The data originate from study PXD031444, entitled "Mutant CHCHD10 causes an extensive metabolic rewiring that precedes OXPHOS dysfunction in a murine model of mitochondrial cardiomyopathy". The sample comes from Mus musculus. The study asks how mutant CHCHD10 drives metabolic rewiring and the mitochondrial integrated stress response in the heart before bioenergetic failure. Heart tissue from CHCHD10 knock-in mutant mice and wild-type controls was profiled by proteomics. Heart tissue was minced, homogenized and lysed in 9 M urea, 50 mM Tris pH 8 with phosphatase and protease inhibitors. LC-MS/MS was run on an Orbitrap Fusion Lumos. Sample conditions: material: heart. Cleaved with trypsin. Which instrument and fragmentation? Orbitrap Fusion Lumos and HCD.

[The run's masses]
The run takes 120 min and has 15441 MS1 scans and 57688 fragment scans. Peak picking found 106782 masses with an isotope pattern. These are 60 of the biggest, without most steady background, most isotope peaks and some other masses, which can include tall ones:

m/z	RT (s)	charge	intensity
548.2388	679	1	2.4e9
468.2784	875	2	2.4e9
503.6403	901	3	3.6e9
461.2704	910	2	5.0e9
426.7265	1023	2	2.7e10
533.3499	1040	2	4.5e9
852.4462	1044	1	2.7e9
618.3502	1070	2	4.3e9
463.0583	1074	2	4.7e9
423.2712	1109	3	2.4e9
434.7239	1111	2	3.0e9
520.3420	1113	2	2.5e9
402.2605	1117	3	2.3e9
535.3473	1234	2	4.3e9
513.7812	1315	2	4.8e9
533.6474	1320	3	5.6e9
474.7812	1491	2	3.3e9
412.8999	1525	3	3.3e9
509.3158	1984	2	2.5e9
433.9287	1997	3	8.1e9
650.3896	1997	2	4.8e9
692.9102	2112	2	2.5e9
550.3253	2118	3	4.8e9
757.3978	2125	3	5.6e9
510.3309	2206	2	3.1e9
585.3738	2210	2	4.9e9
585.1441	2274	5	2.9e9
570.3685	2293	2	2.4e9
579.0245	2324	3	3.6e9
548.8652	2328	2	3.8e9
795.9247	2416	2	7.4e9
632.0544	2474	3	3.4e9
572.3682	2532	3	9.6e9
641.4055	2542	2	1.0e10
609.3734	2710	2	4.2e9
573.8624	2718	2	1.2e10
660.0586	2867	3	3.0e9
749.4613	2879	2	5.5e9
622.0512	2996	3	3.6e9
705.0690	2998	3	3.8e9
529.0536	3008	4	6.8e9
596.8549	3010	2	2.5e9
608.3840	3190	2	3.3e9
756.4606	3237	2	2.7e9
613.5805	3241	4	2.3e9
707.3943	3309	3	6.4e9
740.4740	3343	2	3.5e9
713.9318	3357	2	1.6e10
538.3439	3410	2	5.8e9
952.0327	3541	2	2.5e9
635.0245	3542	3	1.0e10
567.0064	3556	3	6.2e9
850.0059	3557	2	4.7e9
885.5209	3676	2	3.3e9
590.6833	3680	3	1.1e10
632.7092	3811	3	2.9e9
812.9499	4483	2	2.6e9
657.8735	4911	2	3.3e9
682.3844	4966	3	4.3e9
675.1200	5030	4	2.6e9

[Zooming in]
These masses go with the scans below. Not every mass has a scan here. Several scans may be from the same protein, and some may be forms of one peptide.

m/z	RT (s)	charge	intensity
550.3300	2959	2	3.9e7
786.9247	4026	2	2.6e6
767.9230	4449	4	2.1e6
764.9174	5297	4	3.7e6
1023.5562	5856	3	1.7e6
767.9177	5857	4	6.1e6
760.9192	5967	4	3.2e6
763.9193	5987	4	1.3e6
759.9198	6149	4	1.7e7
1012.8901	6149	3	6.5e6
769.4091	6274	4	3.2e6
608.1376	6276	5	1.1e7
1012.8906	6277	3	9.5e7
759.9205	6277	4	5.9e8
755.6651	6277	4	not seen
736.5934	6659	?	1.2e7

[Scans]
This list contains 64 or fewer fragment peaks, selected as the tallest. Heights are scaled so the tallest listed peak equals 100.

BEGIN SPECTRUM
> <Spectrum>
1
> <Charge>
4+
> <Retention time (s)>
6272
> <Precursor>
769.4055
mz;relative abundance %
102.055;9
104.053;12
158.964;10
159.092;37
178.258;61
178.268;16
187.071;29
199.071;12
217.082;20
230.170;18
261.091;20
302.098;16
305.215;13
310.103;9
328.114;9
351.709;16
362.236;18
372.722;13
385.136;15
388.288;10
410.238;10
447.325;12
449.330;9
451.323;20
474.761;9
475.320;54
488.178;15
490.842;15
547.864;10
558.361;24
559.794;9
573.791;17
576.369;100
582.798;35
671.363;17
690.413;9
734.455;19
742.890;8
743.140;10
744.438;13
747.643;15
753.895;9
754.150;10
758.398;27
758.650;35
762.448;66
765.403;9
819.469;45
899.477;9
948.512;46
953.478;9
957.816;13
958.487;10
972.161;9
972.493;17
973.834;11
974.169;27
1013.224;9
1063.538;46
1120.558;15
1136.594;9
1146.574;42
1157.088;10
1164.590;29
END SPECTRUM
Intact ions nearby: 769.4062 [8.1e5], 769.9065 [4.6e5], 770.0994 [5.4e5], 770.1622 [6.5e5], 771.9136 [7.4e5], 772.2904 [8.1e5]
Match: (+304.21)-GITWGEDTLMEYLENPK(+304.21)K(+304.21) with a calcium ion in place of two protons (+37.947 Da) (unlocalised)
Confidence in the match: 90%
Source protein: Cytochrome c, somatic (Cycs, P62897)
Explained peaks: 102.055 = immonium E; 104.053 = immonium M; 159.092 = immonium W; 187.071 = internal GE; 199.071 = internal DT-H2O; 217.082 = internal DT; 302.098 = internal GED; 305.215 = tag ion; 362.236 = b1; 447.325 = a2; 451.323 = y1; 475.320 = b2; 488.178 = internal WGED; 490.842 = y3++; 547.864 = y4++; 558.361 = b3-H2O; 576.369 = b3; 671.363 = y11+++; 734.455 = a4; 744.438 = b4-H2O; 762.448 = b4; 819.469 = b5; 899.477 = y9++; 948.512 = b6; 1063.538 = b7; 1136.594 = a8; 1146.574 = b8-H2O; 1157.088 = y14++; 1164.590 = b8

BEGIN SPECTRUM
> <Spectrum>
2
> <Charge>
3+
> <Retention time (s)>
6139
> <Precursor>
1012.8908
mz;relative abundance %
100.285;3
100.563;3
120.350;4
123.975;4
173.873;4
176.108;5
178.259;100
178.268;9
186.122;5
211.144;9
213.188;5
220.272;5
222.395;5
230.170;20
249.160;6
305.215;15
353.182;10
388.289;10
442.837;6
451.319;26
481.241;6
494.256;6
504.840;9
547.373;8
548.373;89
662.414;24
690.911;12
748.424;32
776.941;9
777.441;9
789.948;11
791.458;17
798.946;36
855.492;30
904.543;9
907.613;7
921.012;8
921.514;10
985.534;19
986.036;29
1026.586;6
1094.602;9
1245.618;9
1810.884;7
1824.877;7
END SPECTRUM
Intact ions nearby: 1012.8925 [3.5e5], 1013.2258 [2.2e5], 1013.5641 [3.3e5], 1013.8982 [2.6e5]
Match: (+304.21)-K(+304.21)GITWGEDTLMEYLENPK(+304.21)
Confidence in the match: 99%
Source protein: Cytochrome c, somatic (Cycs, P62897)
Explained peaks: 305.215 = tag ion; 451.319 = y1; 504.840 = b4++; 548.373 = y2; 662.414 = y3; 690.911 = b7++; 748.424 = b8++; 789.948 = b9-H2O++; 791.458 = y4; 798.946 = b9++; 855.492 = b10++; 904.543 = y5; 921.012 = b11++; 921.514 = b11++ isotope; 985.534 = b12++; 986.036 = b12++ isotope

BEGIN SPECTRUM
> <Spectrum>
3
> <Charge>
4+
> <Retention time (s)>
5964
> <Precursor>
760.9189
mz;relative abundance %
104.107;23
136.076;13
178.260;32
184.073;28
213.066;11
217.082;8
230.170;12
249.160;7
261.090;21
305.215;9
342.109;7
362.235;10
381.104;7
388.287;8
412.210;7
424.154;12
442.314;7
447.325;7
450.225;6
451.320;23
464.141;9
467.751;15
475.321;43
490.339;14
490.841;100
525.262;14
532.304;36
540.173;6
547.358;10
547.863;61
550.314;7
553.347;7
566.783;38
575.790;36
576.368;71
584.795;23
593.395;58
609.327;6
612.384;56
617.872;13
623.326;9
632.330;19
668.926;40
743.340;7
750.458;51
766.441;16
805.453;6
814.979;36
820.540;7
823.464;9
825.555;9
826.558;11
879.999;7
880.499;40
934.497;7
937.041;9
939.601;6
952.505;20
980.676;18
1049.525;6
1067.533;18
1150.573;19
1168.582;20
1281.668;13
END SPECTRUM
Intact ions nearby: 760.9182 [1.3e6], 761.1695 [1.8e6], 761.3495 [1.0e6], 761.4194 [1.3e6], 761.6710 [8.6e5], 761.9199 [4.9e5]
Compared with scan 1, this peptide measures about 33.95 Da lighter. The peaks in common include that scan's b1, b2, b3, y1, y3++ and y4++.
Match: (+304.21)-GITW(+3.99)GEDTLMEYLENPK(+304.21)K(+304.21)
Confidence in the match: 90%
Source protein: Cytochrome c, somatic (Cycs, P62897)
Explained peaks: 136.076 = immonium Y; 217.082 = internal DT; 261.090 = internal ME; 305.215 = tag ion; 362.235 = b1; 424.154 = internal MEY; 442.314 = y2++; 447.325 = a2; 451.320 = y1; 475.321 = b2; 490.841 = y3++; 547.863 = y4++; 576.368 = b3; 612.384 = y5++; 668.926 = y6++; 750.458 = y7++; 766.441 = b4; 805.453 = b5-H2O; 814.979 = y8++; 823.464 = b5; 880.499 = y9++; 934.497 = b6-H2O; 937.041 = y10++; 952.505 = b6; 980.676 = y3; 1049.525 = b7-H2O; 1067.533 = b7; 1150.573 = b8-H2O; 1168.582 = b8; 1281.668 = b9

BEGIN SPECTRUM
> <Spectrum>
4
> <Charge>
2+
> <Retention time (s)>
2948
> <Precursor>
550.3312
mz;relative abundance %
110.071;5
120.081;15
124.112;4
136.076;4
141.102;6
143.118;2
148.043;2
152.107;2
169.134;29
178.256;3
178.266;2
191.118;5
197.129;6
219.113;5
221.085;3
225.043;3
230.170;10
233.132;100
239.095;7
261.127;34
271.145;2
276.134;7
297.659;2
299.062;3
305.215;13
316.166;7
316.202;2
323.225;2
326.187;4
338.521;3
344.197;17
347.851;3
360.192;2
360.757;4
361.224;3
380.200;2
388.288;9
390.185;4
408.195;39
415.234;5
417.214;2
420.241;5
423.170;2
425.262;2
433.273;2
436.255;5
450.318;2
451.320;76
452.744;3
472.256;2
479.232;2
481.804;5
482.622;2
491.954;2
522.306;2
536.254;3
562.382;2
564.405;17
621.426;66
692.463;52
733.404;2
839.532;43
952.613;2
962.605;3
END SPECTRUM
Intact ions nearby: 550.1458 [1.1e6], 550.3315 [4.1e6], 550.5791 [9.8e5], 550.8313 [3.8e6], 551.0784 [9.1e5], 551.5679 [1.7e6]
Match: M(+15.99)IFAGIK(+304.21)
Confidence in the match: 99%
Source protein: Cytochrome c, somatic (Cycs, P62897) (or a close relative)
Explained peaks: 120.081 = immonium F; 191.118 = internal FA-CO; 197.129 = b2-CH4SO; 219.113 = internal FA; 233.132 = a2; 261.127 = b2; 276.134 = internal FAG; 305.215 = tag ion; 344.197 = b3-CH4SO; 380.200 = a3; 390.185 = b3-H2O; 408.195 = b3; 415.234 = b4-CH4SO; 451.320 = y1; 472.256 = b5-CH4SO; 479.232 = b4; 536.254 = b5; 564.405 = y2; 621.426 = y3; 692.463 = y4; 839.532 = y5; 952.613 = y6

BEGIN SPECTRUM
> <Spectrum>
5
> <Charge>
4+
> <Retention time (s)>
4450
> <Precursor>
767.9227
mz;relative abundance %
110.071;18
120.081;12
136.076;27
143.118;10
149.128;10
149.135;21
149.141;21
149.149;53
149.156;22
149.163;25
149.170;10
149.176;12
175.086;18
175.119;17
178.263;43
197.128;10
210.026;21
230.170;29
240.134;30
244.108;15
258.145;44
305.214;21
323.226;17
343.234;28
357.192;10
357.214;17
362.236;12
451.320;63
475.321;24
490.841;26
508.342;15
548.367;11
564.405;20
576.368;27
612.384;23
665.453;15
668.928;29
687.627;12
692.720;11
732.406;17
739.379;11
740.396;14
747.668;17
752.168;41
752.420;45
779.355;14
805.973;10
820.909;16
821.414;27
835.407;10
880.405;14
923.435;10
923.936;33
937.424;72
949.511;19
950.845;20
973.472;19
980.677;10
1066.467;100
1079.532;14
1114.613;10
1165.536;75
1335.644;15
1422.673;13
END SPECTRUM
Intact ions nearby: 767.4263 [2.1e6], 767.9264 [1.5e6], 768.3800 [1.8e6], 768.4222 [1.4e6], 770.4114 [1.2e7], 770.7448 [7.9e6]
Match: (+304.21)-GITW(+15.99)GEDTLM(+15.99)EYLENPK(+304.21)K(+304.21)
Confidence in the match: 35%
Other possibilities: something unlisted [65%]
Source protein: Cytochrome c, somatic (Cycs, P62897), if the peptide is right
Explained peaks: 136.076 = immonium Y; 305.214 = tag ion; 362.236 = b1; 451.320 = y1; 475.321 = b2; 490.841 = y3++; 576.368 = b3; 612.384 = y5++; 668.928 = y6++; 805.973 = y8-H2O++; 980.677 = y3; 1079.532 = b7

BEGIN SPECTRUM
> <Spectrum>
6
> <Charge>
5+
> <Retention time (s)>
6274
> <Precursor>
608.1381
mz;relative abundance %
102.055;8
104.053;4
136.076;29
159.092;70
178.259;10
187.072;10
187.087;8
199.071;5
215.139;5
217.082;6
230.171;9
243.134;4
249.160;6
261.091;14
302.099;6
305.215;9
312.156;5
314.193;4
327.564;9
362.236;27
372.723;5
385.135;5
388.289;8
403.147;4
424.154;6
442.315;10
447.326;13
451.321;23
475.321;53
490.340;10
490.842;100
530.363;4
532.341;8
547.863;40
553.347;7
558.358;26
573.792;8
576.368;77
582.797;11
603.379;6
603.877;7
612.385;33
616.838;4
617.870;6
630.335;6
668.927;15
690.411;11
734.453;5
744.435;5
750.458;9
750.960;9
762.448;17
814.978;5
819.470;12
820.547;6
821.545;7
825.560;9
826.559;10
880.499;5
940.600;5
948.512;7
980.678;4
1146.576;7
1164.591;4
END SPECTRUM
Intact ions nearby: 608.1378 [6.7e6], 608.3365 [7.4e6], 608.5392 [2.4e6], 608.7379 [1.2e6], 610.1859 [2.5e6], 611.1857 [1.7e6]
Compared with scan 3, this peptide measures about 3.99 Da lighter. Shared peaks include scan 3's y3, y3++, y4++, y5++, y6++, y7++, y8++ and y9++. Shifted by that mass: scan 3's b4 to 762.448, b5 to 819.470, b6 to 948.512, b8 to 1164.591.
Match: (+304.21)-GITWGEDTLMEYLENPK(+304.21)K(+304.21)
Confidence in the match: 99%
Source protein: Cytochrome c, somatic (Cycs, P62897)
Explained peaks: 102.055 = immonium E; 104.053 = immonium M; 136.076 = immonium Y; 159.092 = immonium W; 187.072 = internal GE; 199.071 = internal DT-H2O; 215.139 = internal IT; 217.082 = internal DT; 243.134 = internal LE; 261.091 = internal ME; 302.099 = internal GED; 305.215 = tag ion; 327.564 = y3+++; 362.236 = b1; 403.147 = internal GEDT; 424.154 = internal MEY; 442.315 = y2++; 447.326 = a2; 451.321 = y1; 475.321 = b2; 490.842 = y3++; 530.363 = internal PK(+304.21); 547.863 = y4++; 558.358 = b3-H2O; 576.368 = b3; 603.379 = y5-H2O++; 603.877 = y5-NH3++; 612.385 = y5++; 668.927 = y6++; 734.453 = a4; 744.435 = b4-H2O; 750.458 = y7++; 750.960 = y7++ isotope; 762.448 = b4; 814.978 = y8++; 819.470 = b5; 880.499 = y9++; 948.512 = b6; 980.678 = y3; 1146.576 = b8-H2O; 1164.591 = b8

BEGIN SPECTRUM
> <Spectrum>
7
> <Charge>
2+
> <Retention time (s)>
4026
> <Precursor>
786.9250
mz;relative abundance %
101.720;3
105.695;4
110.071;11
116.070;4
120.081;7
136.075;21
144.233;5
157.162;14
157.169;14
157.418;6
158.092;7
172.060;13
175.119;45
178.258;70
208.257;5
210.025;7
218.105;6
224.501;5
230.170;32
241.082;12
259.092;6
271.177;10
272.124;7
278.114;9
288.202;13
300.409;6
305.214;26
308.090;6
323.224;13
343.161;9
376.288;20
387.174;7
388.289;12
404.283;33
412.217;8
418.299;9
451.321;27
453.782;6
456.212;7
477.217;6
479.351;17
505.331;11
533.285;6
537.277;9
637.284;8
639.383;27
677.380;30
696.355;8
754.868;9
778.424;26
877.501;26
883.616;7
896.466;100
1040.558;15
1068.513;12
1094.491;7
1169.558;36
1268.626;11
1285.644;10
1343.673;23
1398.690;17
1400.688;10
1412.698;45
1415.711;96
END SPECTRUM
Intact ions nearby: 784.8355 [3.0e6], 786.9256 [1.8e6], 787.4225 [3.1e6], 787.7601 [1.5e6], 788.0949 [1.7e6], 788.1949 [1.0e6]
Match: (+304.21)-VTGDTVYNMLR
Confidence in the match: 99%
Source protein: Spliceosome-associated protein CWC27 homolog (Cwc27, Q3TKY6)
Explained peaks: 136.075 = immonium Y; 158.092 = y1-NH3; 175.119 = y1; 271.177 = y2-NH3; 278.114 = internal YN; 288.202 = y2; 305.214 = tag ion; 376.288 = a1; 404.283 = b1; 505.331 = b2; 533.285 = y4; 677.380 = b4; 696.355 = y5; 778.424 = b5; 877.501 = b6; 896.466 = y7; 1040.558 = b7; 1068.513 = y9; 1169.558 = y10; 1268.626 = b9-NH3; 1285.644 = b9

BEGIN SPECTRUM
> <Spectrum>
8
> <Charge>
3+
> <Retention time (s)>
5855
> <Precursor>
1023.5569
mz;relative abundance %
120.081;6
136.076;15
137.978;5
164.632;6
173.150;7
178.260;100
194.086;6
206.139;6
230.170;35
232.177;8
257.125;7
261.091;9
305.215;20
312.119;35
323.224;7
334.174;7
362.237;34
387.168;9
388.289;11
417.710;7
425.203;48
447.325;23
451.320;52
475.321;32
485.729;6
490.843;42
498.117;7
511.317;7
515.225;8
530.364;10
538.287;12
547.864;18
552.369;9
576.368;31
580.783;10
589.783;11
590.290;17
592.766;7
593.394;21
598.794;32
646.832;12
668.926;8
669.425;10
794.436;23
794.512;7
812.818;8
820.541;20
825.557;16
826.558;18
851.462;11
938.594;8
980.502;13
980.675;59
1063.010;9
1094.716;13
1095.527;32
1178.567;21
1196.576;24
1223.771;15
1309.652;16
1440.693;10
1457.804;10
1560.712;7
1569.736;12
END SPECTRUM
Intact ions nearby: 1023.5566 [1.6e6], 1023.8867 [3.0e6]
Relative to scan 6, the neutral mass is about 31.99 Da heavier. The peaks in common include scan 6's b1, b2, b3, y1, y3, y3++, y4++ and y6++. Moved by the same mass: that scan's b4 to 794.436, b5 to 851.462, b6 to 980.502, b8 to 1196.576.
Match: (+304.21)-GITW(+31.99)GEDTLMEYLENPK(+304.21)K(+304.21)
Confidence in the match: 90%
Source protein: Cytochrome c, somatic (Cycs, P62897)
Explained peaks: 136.076 = immonium Y; 261.091 = internal ME; 305.215 = tag ion; 362.237 = b1; 447.325 = a2; 451.320 = y1; 475.321 = b2; 490.843 = y3++; 530.364 = internal PK(+304.21); 547.864 = y4++; 576.368 = b3; 668.926 = y6++; 669.425 = y6++ isotope; 794.436 = b4; 851.462 = b5; 980.502 = b6; 980.675 = y3; 1094.716 = y4; 1095.527 = b7; 1178.567 = b8-H2O; 1196.576 = b8; 1223.771 = y5; 1309.652 = b9; 1440.693 = b10; 1569.736 = b11

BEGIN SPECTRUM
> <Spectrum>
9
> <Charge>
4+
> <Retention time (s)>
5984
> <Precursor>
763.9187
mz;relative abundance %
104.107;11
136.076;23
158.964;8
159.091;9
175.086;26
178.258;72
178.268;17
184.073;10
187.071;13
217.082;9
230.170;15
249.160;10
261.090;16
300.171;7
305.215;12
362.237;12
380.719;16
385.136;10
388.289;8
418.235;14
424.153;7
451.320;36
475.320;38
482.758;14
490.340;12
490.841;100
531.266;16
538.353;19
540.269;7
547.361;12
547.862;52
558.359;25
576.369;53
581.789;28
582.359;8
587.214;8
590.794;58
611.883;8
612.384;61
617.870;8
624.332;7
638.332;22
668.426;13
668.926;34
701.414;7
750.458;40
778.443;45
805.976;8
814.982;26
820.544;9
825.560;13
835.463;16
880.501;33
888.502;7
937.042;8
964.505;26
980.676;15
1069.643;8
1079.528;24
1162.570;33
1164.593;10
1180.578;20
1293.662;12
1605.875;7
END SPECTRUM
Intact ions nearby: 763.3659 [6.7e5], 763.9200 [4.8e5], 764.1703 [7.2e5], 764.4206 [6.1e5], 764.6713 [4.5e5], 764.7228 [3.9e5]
Against scan 6, this peptide measures about 15.99 Da heavier. The peaks in common include scan 6's y3, y3++, y4++, y5++, y6++, y7++, y8++ and y9++. Moved by the same mass: that scan's b4 to 778.443, b5 to 835.463, b6 to 964.505, b8 to 1180.578.
Match: (+304.21)-GITW(+15.99)GEDTLMEYLENPK(+304.21)K(+304.21)
Confidence in the match: 99%
Source protein: Cytochrome c, somatic (Cycs, P62897)
Explained peaks: 136.076 = immonium Y; 159.091 = immonium W; 187.071 = internal GE; 217.082 = internal DT; 261.090 = internal ME; 305.215 = tag ion; 362.237 = b1; 424.153 = internal MEY; 451.320 = y1; 475.320 = b2; 490.841 = y3++; 547.862 = y4++; 558.359 = b3-H2O; 576.369 = b3; 612.384 = y5++; 668.926 = y6++; 750.458 = y7++; 778.443 = b4; 805.976 = y8-H2O++; 814.982 = y8++; 835.463 = b5; 880.501 = y9++; 937.042 = y10++; 964.505 = b6; 980.676 = y3; 1079.528 = b7; 1162.570 = b8-H2O; 1180.578 = b8; 1293.662 = b9

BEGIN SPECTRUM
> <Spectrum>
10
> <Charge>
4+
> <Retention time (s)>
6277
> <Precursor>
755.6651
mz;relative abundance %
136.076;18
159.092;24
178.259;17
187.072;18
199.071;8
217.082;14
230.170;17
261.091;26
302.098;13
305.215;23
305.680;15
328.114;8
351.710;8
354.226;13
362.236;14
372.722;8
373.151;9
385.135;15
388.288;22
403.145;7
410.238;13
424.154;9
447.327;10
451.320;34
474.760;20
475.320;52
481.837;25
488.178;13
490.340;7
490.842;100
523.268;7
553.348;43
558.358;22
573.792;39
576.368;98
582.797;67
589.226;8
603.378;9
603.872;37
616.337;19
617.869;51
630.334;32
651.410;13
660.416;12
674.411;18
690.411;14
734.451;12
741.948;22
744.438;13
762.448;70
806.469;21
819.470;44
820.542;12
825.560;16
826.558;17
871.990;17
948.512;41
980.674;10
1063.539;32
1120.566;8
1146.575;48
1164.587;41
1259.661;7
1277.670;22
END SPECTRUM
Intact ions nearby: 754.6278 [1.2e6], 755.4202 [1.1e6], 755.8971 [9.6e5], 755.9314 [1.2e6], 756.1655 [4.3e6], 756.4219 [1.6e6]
Against scan 6, this peptide measures about 17.02 Da lighter. Recurring here: that scan's b3, b4, b5, b6, b8, y1, y3 and y3++. Shifted by that mass, divided by the ion's charge: scan 6's y5++ to 603.872, y6++ to 660.416, y7++ to 741.948, y8++ to 806.469, y9++ to 871.990.
Match: (+304.21)-GITWGEDTLMEYLEN(-17.03)PK(+304.21)K(+304.21)
Confidence in the match: 75%
Other possibilities: something unlisted [25%]
Source protein: Cytochrome c, somatic (Cycs, P62897), if the peptide is right
Explained peaks: 136.076 = immonium Y; 159.092 = immonium W; 187.072 = internal GE; 199.071 = internal DT-H2O; 217.082 = internal DT; 261.091 = internal ME; 302.098 = internal GED; 305.215 = tag ion; 362.236 = b1; 373.151 = internal WGE; 403.145 = internal GEDT; 424.154 = internal MEY; 447.327 = a2; 451.320 = y1; 475.320 = b2; 488.178 = internal WGED; 490.842 = y3++; 558.358 = b3-H2O; 576.368 = b3; 603.872 = y5++; 651.410 = y6-H2O++; 660.416 = y6++; 734.451 = a4; 741.948 = y7++; 744.438 = b4-H2O; 762.448 = b4; 806.469 = y8++; 819.470 = b5; 871.990 = y9++; 948.512 = b6; 980.674 = y3; 1063.539 = b7; 1146.575 = b8-H2O; 1164.587 = b8; 1259.661 = b9-H2O; 1277.670 = b9

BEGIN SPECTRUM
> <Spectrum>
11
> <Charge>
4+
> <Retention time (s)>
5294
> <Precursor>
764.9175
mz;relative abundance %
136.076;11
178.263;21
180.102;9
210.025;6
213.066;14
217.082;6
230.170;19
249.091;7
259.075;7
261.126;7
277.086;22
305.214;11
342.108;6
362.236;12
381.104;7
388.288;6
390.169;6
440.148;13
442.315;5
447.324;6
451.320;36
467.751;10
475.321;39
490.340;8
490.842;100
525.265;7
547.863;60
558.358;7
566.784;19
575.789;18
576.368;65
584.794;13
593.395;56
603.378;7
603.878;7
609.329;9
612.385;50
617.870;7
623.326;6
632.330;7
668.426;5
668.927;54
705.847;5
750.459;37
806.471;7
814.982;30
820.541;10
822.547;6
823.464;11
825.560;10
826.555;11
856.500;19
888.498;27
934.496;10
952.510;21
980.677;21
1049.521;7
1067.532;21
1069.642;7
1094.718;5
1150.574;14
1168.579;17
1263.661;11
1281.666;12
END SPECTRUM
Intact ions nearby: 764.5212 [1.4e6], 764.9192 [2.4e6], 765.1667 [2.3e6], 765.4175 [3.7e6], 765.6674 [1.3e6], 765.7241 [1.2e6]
Relative to scan 9, this peptide measures about 4.00 Da heavier. Shared peaks include scan 9's y1, y3, y3++, y4++, y5++, y6++, y7++ and y8++.
Match: (+304.21)-GITW(+3.99)GEDTLM(+15.99)EYLENPK(+304.21)K(+304.21)
Confidence in the match: 90%
Source protein: Cytochrome c, somatic (Cycs, P62897)
Explained peaks: 136.076 = immonium Y; 217.082 = internal DT; 249.091 = internal M(+15.99)E-CO; 259.075 = internal M(+15.99)E-H2O; 261.126 = internal LM(+15.99); 277.086 = internal M(+15.99)E; 305.214 = tag ion; 362.236 = b1; 390.169 = internal LM(+15.99)E; 440.148 = internal M(+15.99)EY; 442.315 = y2++; 447.324 = a2; 451.320 = y1; 475.321 = b2; 490.842 = y3++; 547.863 = y4++; 558.358 = b3-H2O; 576.368 = b3; 603.378 = y5-H2O++; 603.878 = y5-NH3++; 612.385 = y5++; 668.927 = y6++; 750.459 = y7++; 806.471 = y8-NH3++; 814.982 = y8++; 823.464 = b5; 856.500 = y9-CH4SO++; 888.498 = y9++; 934.496 = b6-H2O; 952.510 = b6; 980.677 = y3; 1049.521 = b7-H2O; 1067.532 = b7; 1094.718 = y4; 1150.574 = b8-H2O; 1168.579 = b8; 1263.661 = b9-H2O; 1281.666 = b9

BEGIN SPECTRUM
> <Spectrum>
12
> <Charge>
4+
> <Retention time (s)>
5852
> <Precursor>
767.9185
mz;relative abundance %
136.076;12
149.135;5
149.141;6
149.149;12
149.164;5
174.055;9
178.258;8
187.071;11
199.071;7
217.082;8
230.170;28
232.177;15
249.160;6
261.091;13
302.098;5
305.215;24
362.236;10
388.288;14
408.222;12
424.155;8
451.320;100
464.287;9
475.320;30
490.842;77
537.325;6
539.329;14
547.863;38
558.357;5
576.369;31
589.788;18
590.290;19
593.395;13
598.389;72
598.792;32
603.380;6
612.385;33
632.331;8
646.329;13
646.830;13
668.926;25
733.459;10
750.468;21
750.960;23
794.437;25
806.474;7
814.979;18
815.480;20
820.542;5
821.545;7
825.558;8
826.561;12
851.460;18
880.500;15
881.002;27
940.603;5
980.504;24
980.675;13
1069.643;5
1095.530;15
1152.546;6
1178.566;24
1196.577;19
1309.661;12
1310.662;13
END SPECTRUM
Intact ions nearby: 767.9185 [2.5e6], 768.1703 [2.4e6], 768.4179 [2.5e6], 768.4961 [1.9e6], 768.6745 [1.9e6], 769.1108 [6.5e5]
Same neutral mass as scan 8, in a different charge state and at about the same time. Recurring here: that scan's b7, b8, b9, y1, y3, y3++, y4++ and y6++.
Match: (+304.21)-GITW(+31.99)GEDTLMEYLENPK(+304.21)K(+304.21)
Confidence in the match: 90%
Source protein: Cytochrome c, somatic (Cycs, P62897)
Explained peaks: 136.076 = immonium Y; 187.071 = internal GE; 199.071 = internal DT-H2O; 217.082 = internal DT; 261.091 = internal ME; 302.098 = internal GED; 305.215 = tag ion; 362.236 = b1; 424.155 = internal MEY; 451.320 = y1; 475.320 = b2; 490.842 = y3++; 547.863 = y4++; 558.357 = b3-H2O; 576.369 = b3; 603.380 = y5-H2O++; 612.385 = y5++; 668.926 = y6++; 794.437 = b4; 806.474 = y8-NH3++; 814.979 = y8++; 815.480 = y8++ isotope; 851.460 = b5; 880.500 = y9++; 881.002 = y9++ isotope; 980.504 = b6; 980.675 = y3; 1095.530 = b7; 1178.566 = b8-H2O; 1196.577 = b8; 1309.661 = b9; 1310.662 = b9 isotope

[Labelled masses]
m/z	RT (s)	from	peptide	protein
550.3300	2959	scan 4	M(+15.99)IFAGIK(+304.21)	Cycs (or a close relative)
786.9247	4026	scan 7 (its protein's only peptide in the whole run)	(+304.21)-VTGDTVYNMLR	Cwc27 (rests on one peptide)
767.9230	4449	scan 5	(+304.21)-GITW(+15.99)GEDTLM(+15.99)EYLENPK(+304.21)K(+304.21) (only a guess)	Cycs, if the peptide is right
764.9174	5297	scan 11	(+304.21)-GITW(+3.99)GEDTLM(+15.99)EYLENPK(+304.21)K(+304.21)	Cycs
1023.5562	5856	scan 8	(+304.21)-GITW(+31.99)GEDTLMEYLENPK(+304.21)K(+304.21)	Cycs
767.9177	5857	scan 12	(+304.21)-GITW(+31.99)GEDTLMEYLENPK(+304.21)K(+304.21)	Cycs
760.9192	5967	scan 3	(+304.21)-GITW(+3.99)GEDTLMEYLENPK(+304.21)K(+304.21)	Cycs
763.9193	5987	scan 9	(+304.21)-GITW(+15.99)GEDTLMEYLENPK(+304.21)K(+304.21)	Cycs
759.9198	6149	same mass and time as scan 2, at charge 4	(+304.21)-K(+304.21)GITWGEDTLMEYLENPK(+304.21)	Cycs
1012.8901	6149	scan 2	(+304.21)-K(+304.21)GITWGEDTLMEYLENPK(+304.21)	Cycs
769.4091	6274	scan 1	(+304.21)-GITWGEDTLMEYLENPK(+304.21)K(+304.21) and a calcium ion in place of two protons (+37.947 Da), position not fixed by the fragments	Cycs
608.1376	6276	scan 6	(+304.21)-GITWGEDTLMEYLENPK(+304.21)K(+304.21)	Cycs
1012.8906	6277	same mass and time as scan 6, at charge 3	(+304.21)-GITWGEDTLMEYLENPK(+304.21)K(+304.21)	Cycs
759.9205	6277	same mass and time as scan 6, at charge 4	(+304.21)-GITWGEDTLMEYLENPK(+304.21)K(+304.21)	Cycs
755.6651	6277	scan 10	(+304.21)-GITWGEDTLMEYLEN(-17.03)PK(+304.21)K(+304.21) (uncertain)	Cycs, if the peptide is right
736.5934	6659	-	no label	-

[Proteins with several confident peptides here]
- Scans 1, 2, 3, 4, 6, 8, 9, 11 and 12: 3 peptides of Cytochrome c, somatic (Cycs, P62897). These scans cover residues 56-74 and 81-87 of its 105 residues. 1 of the peptides could also come from a close relative. Scans 5 and 10 may belong here too.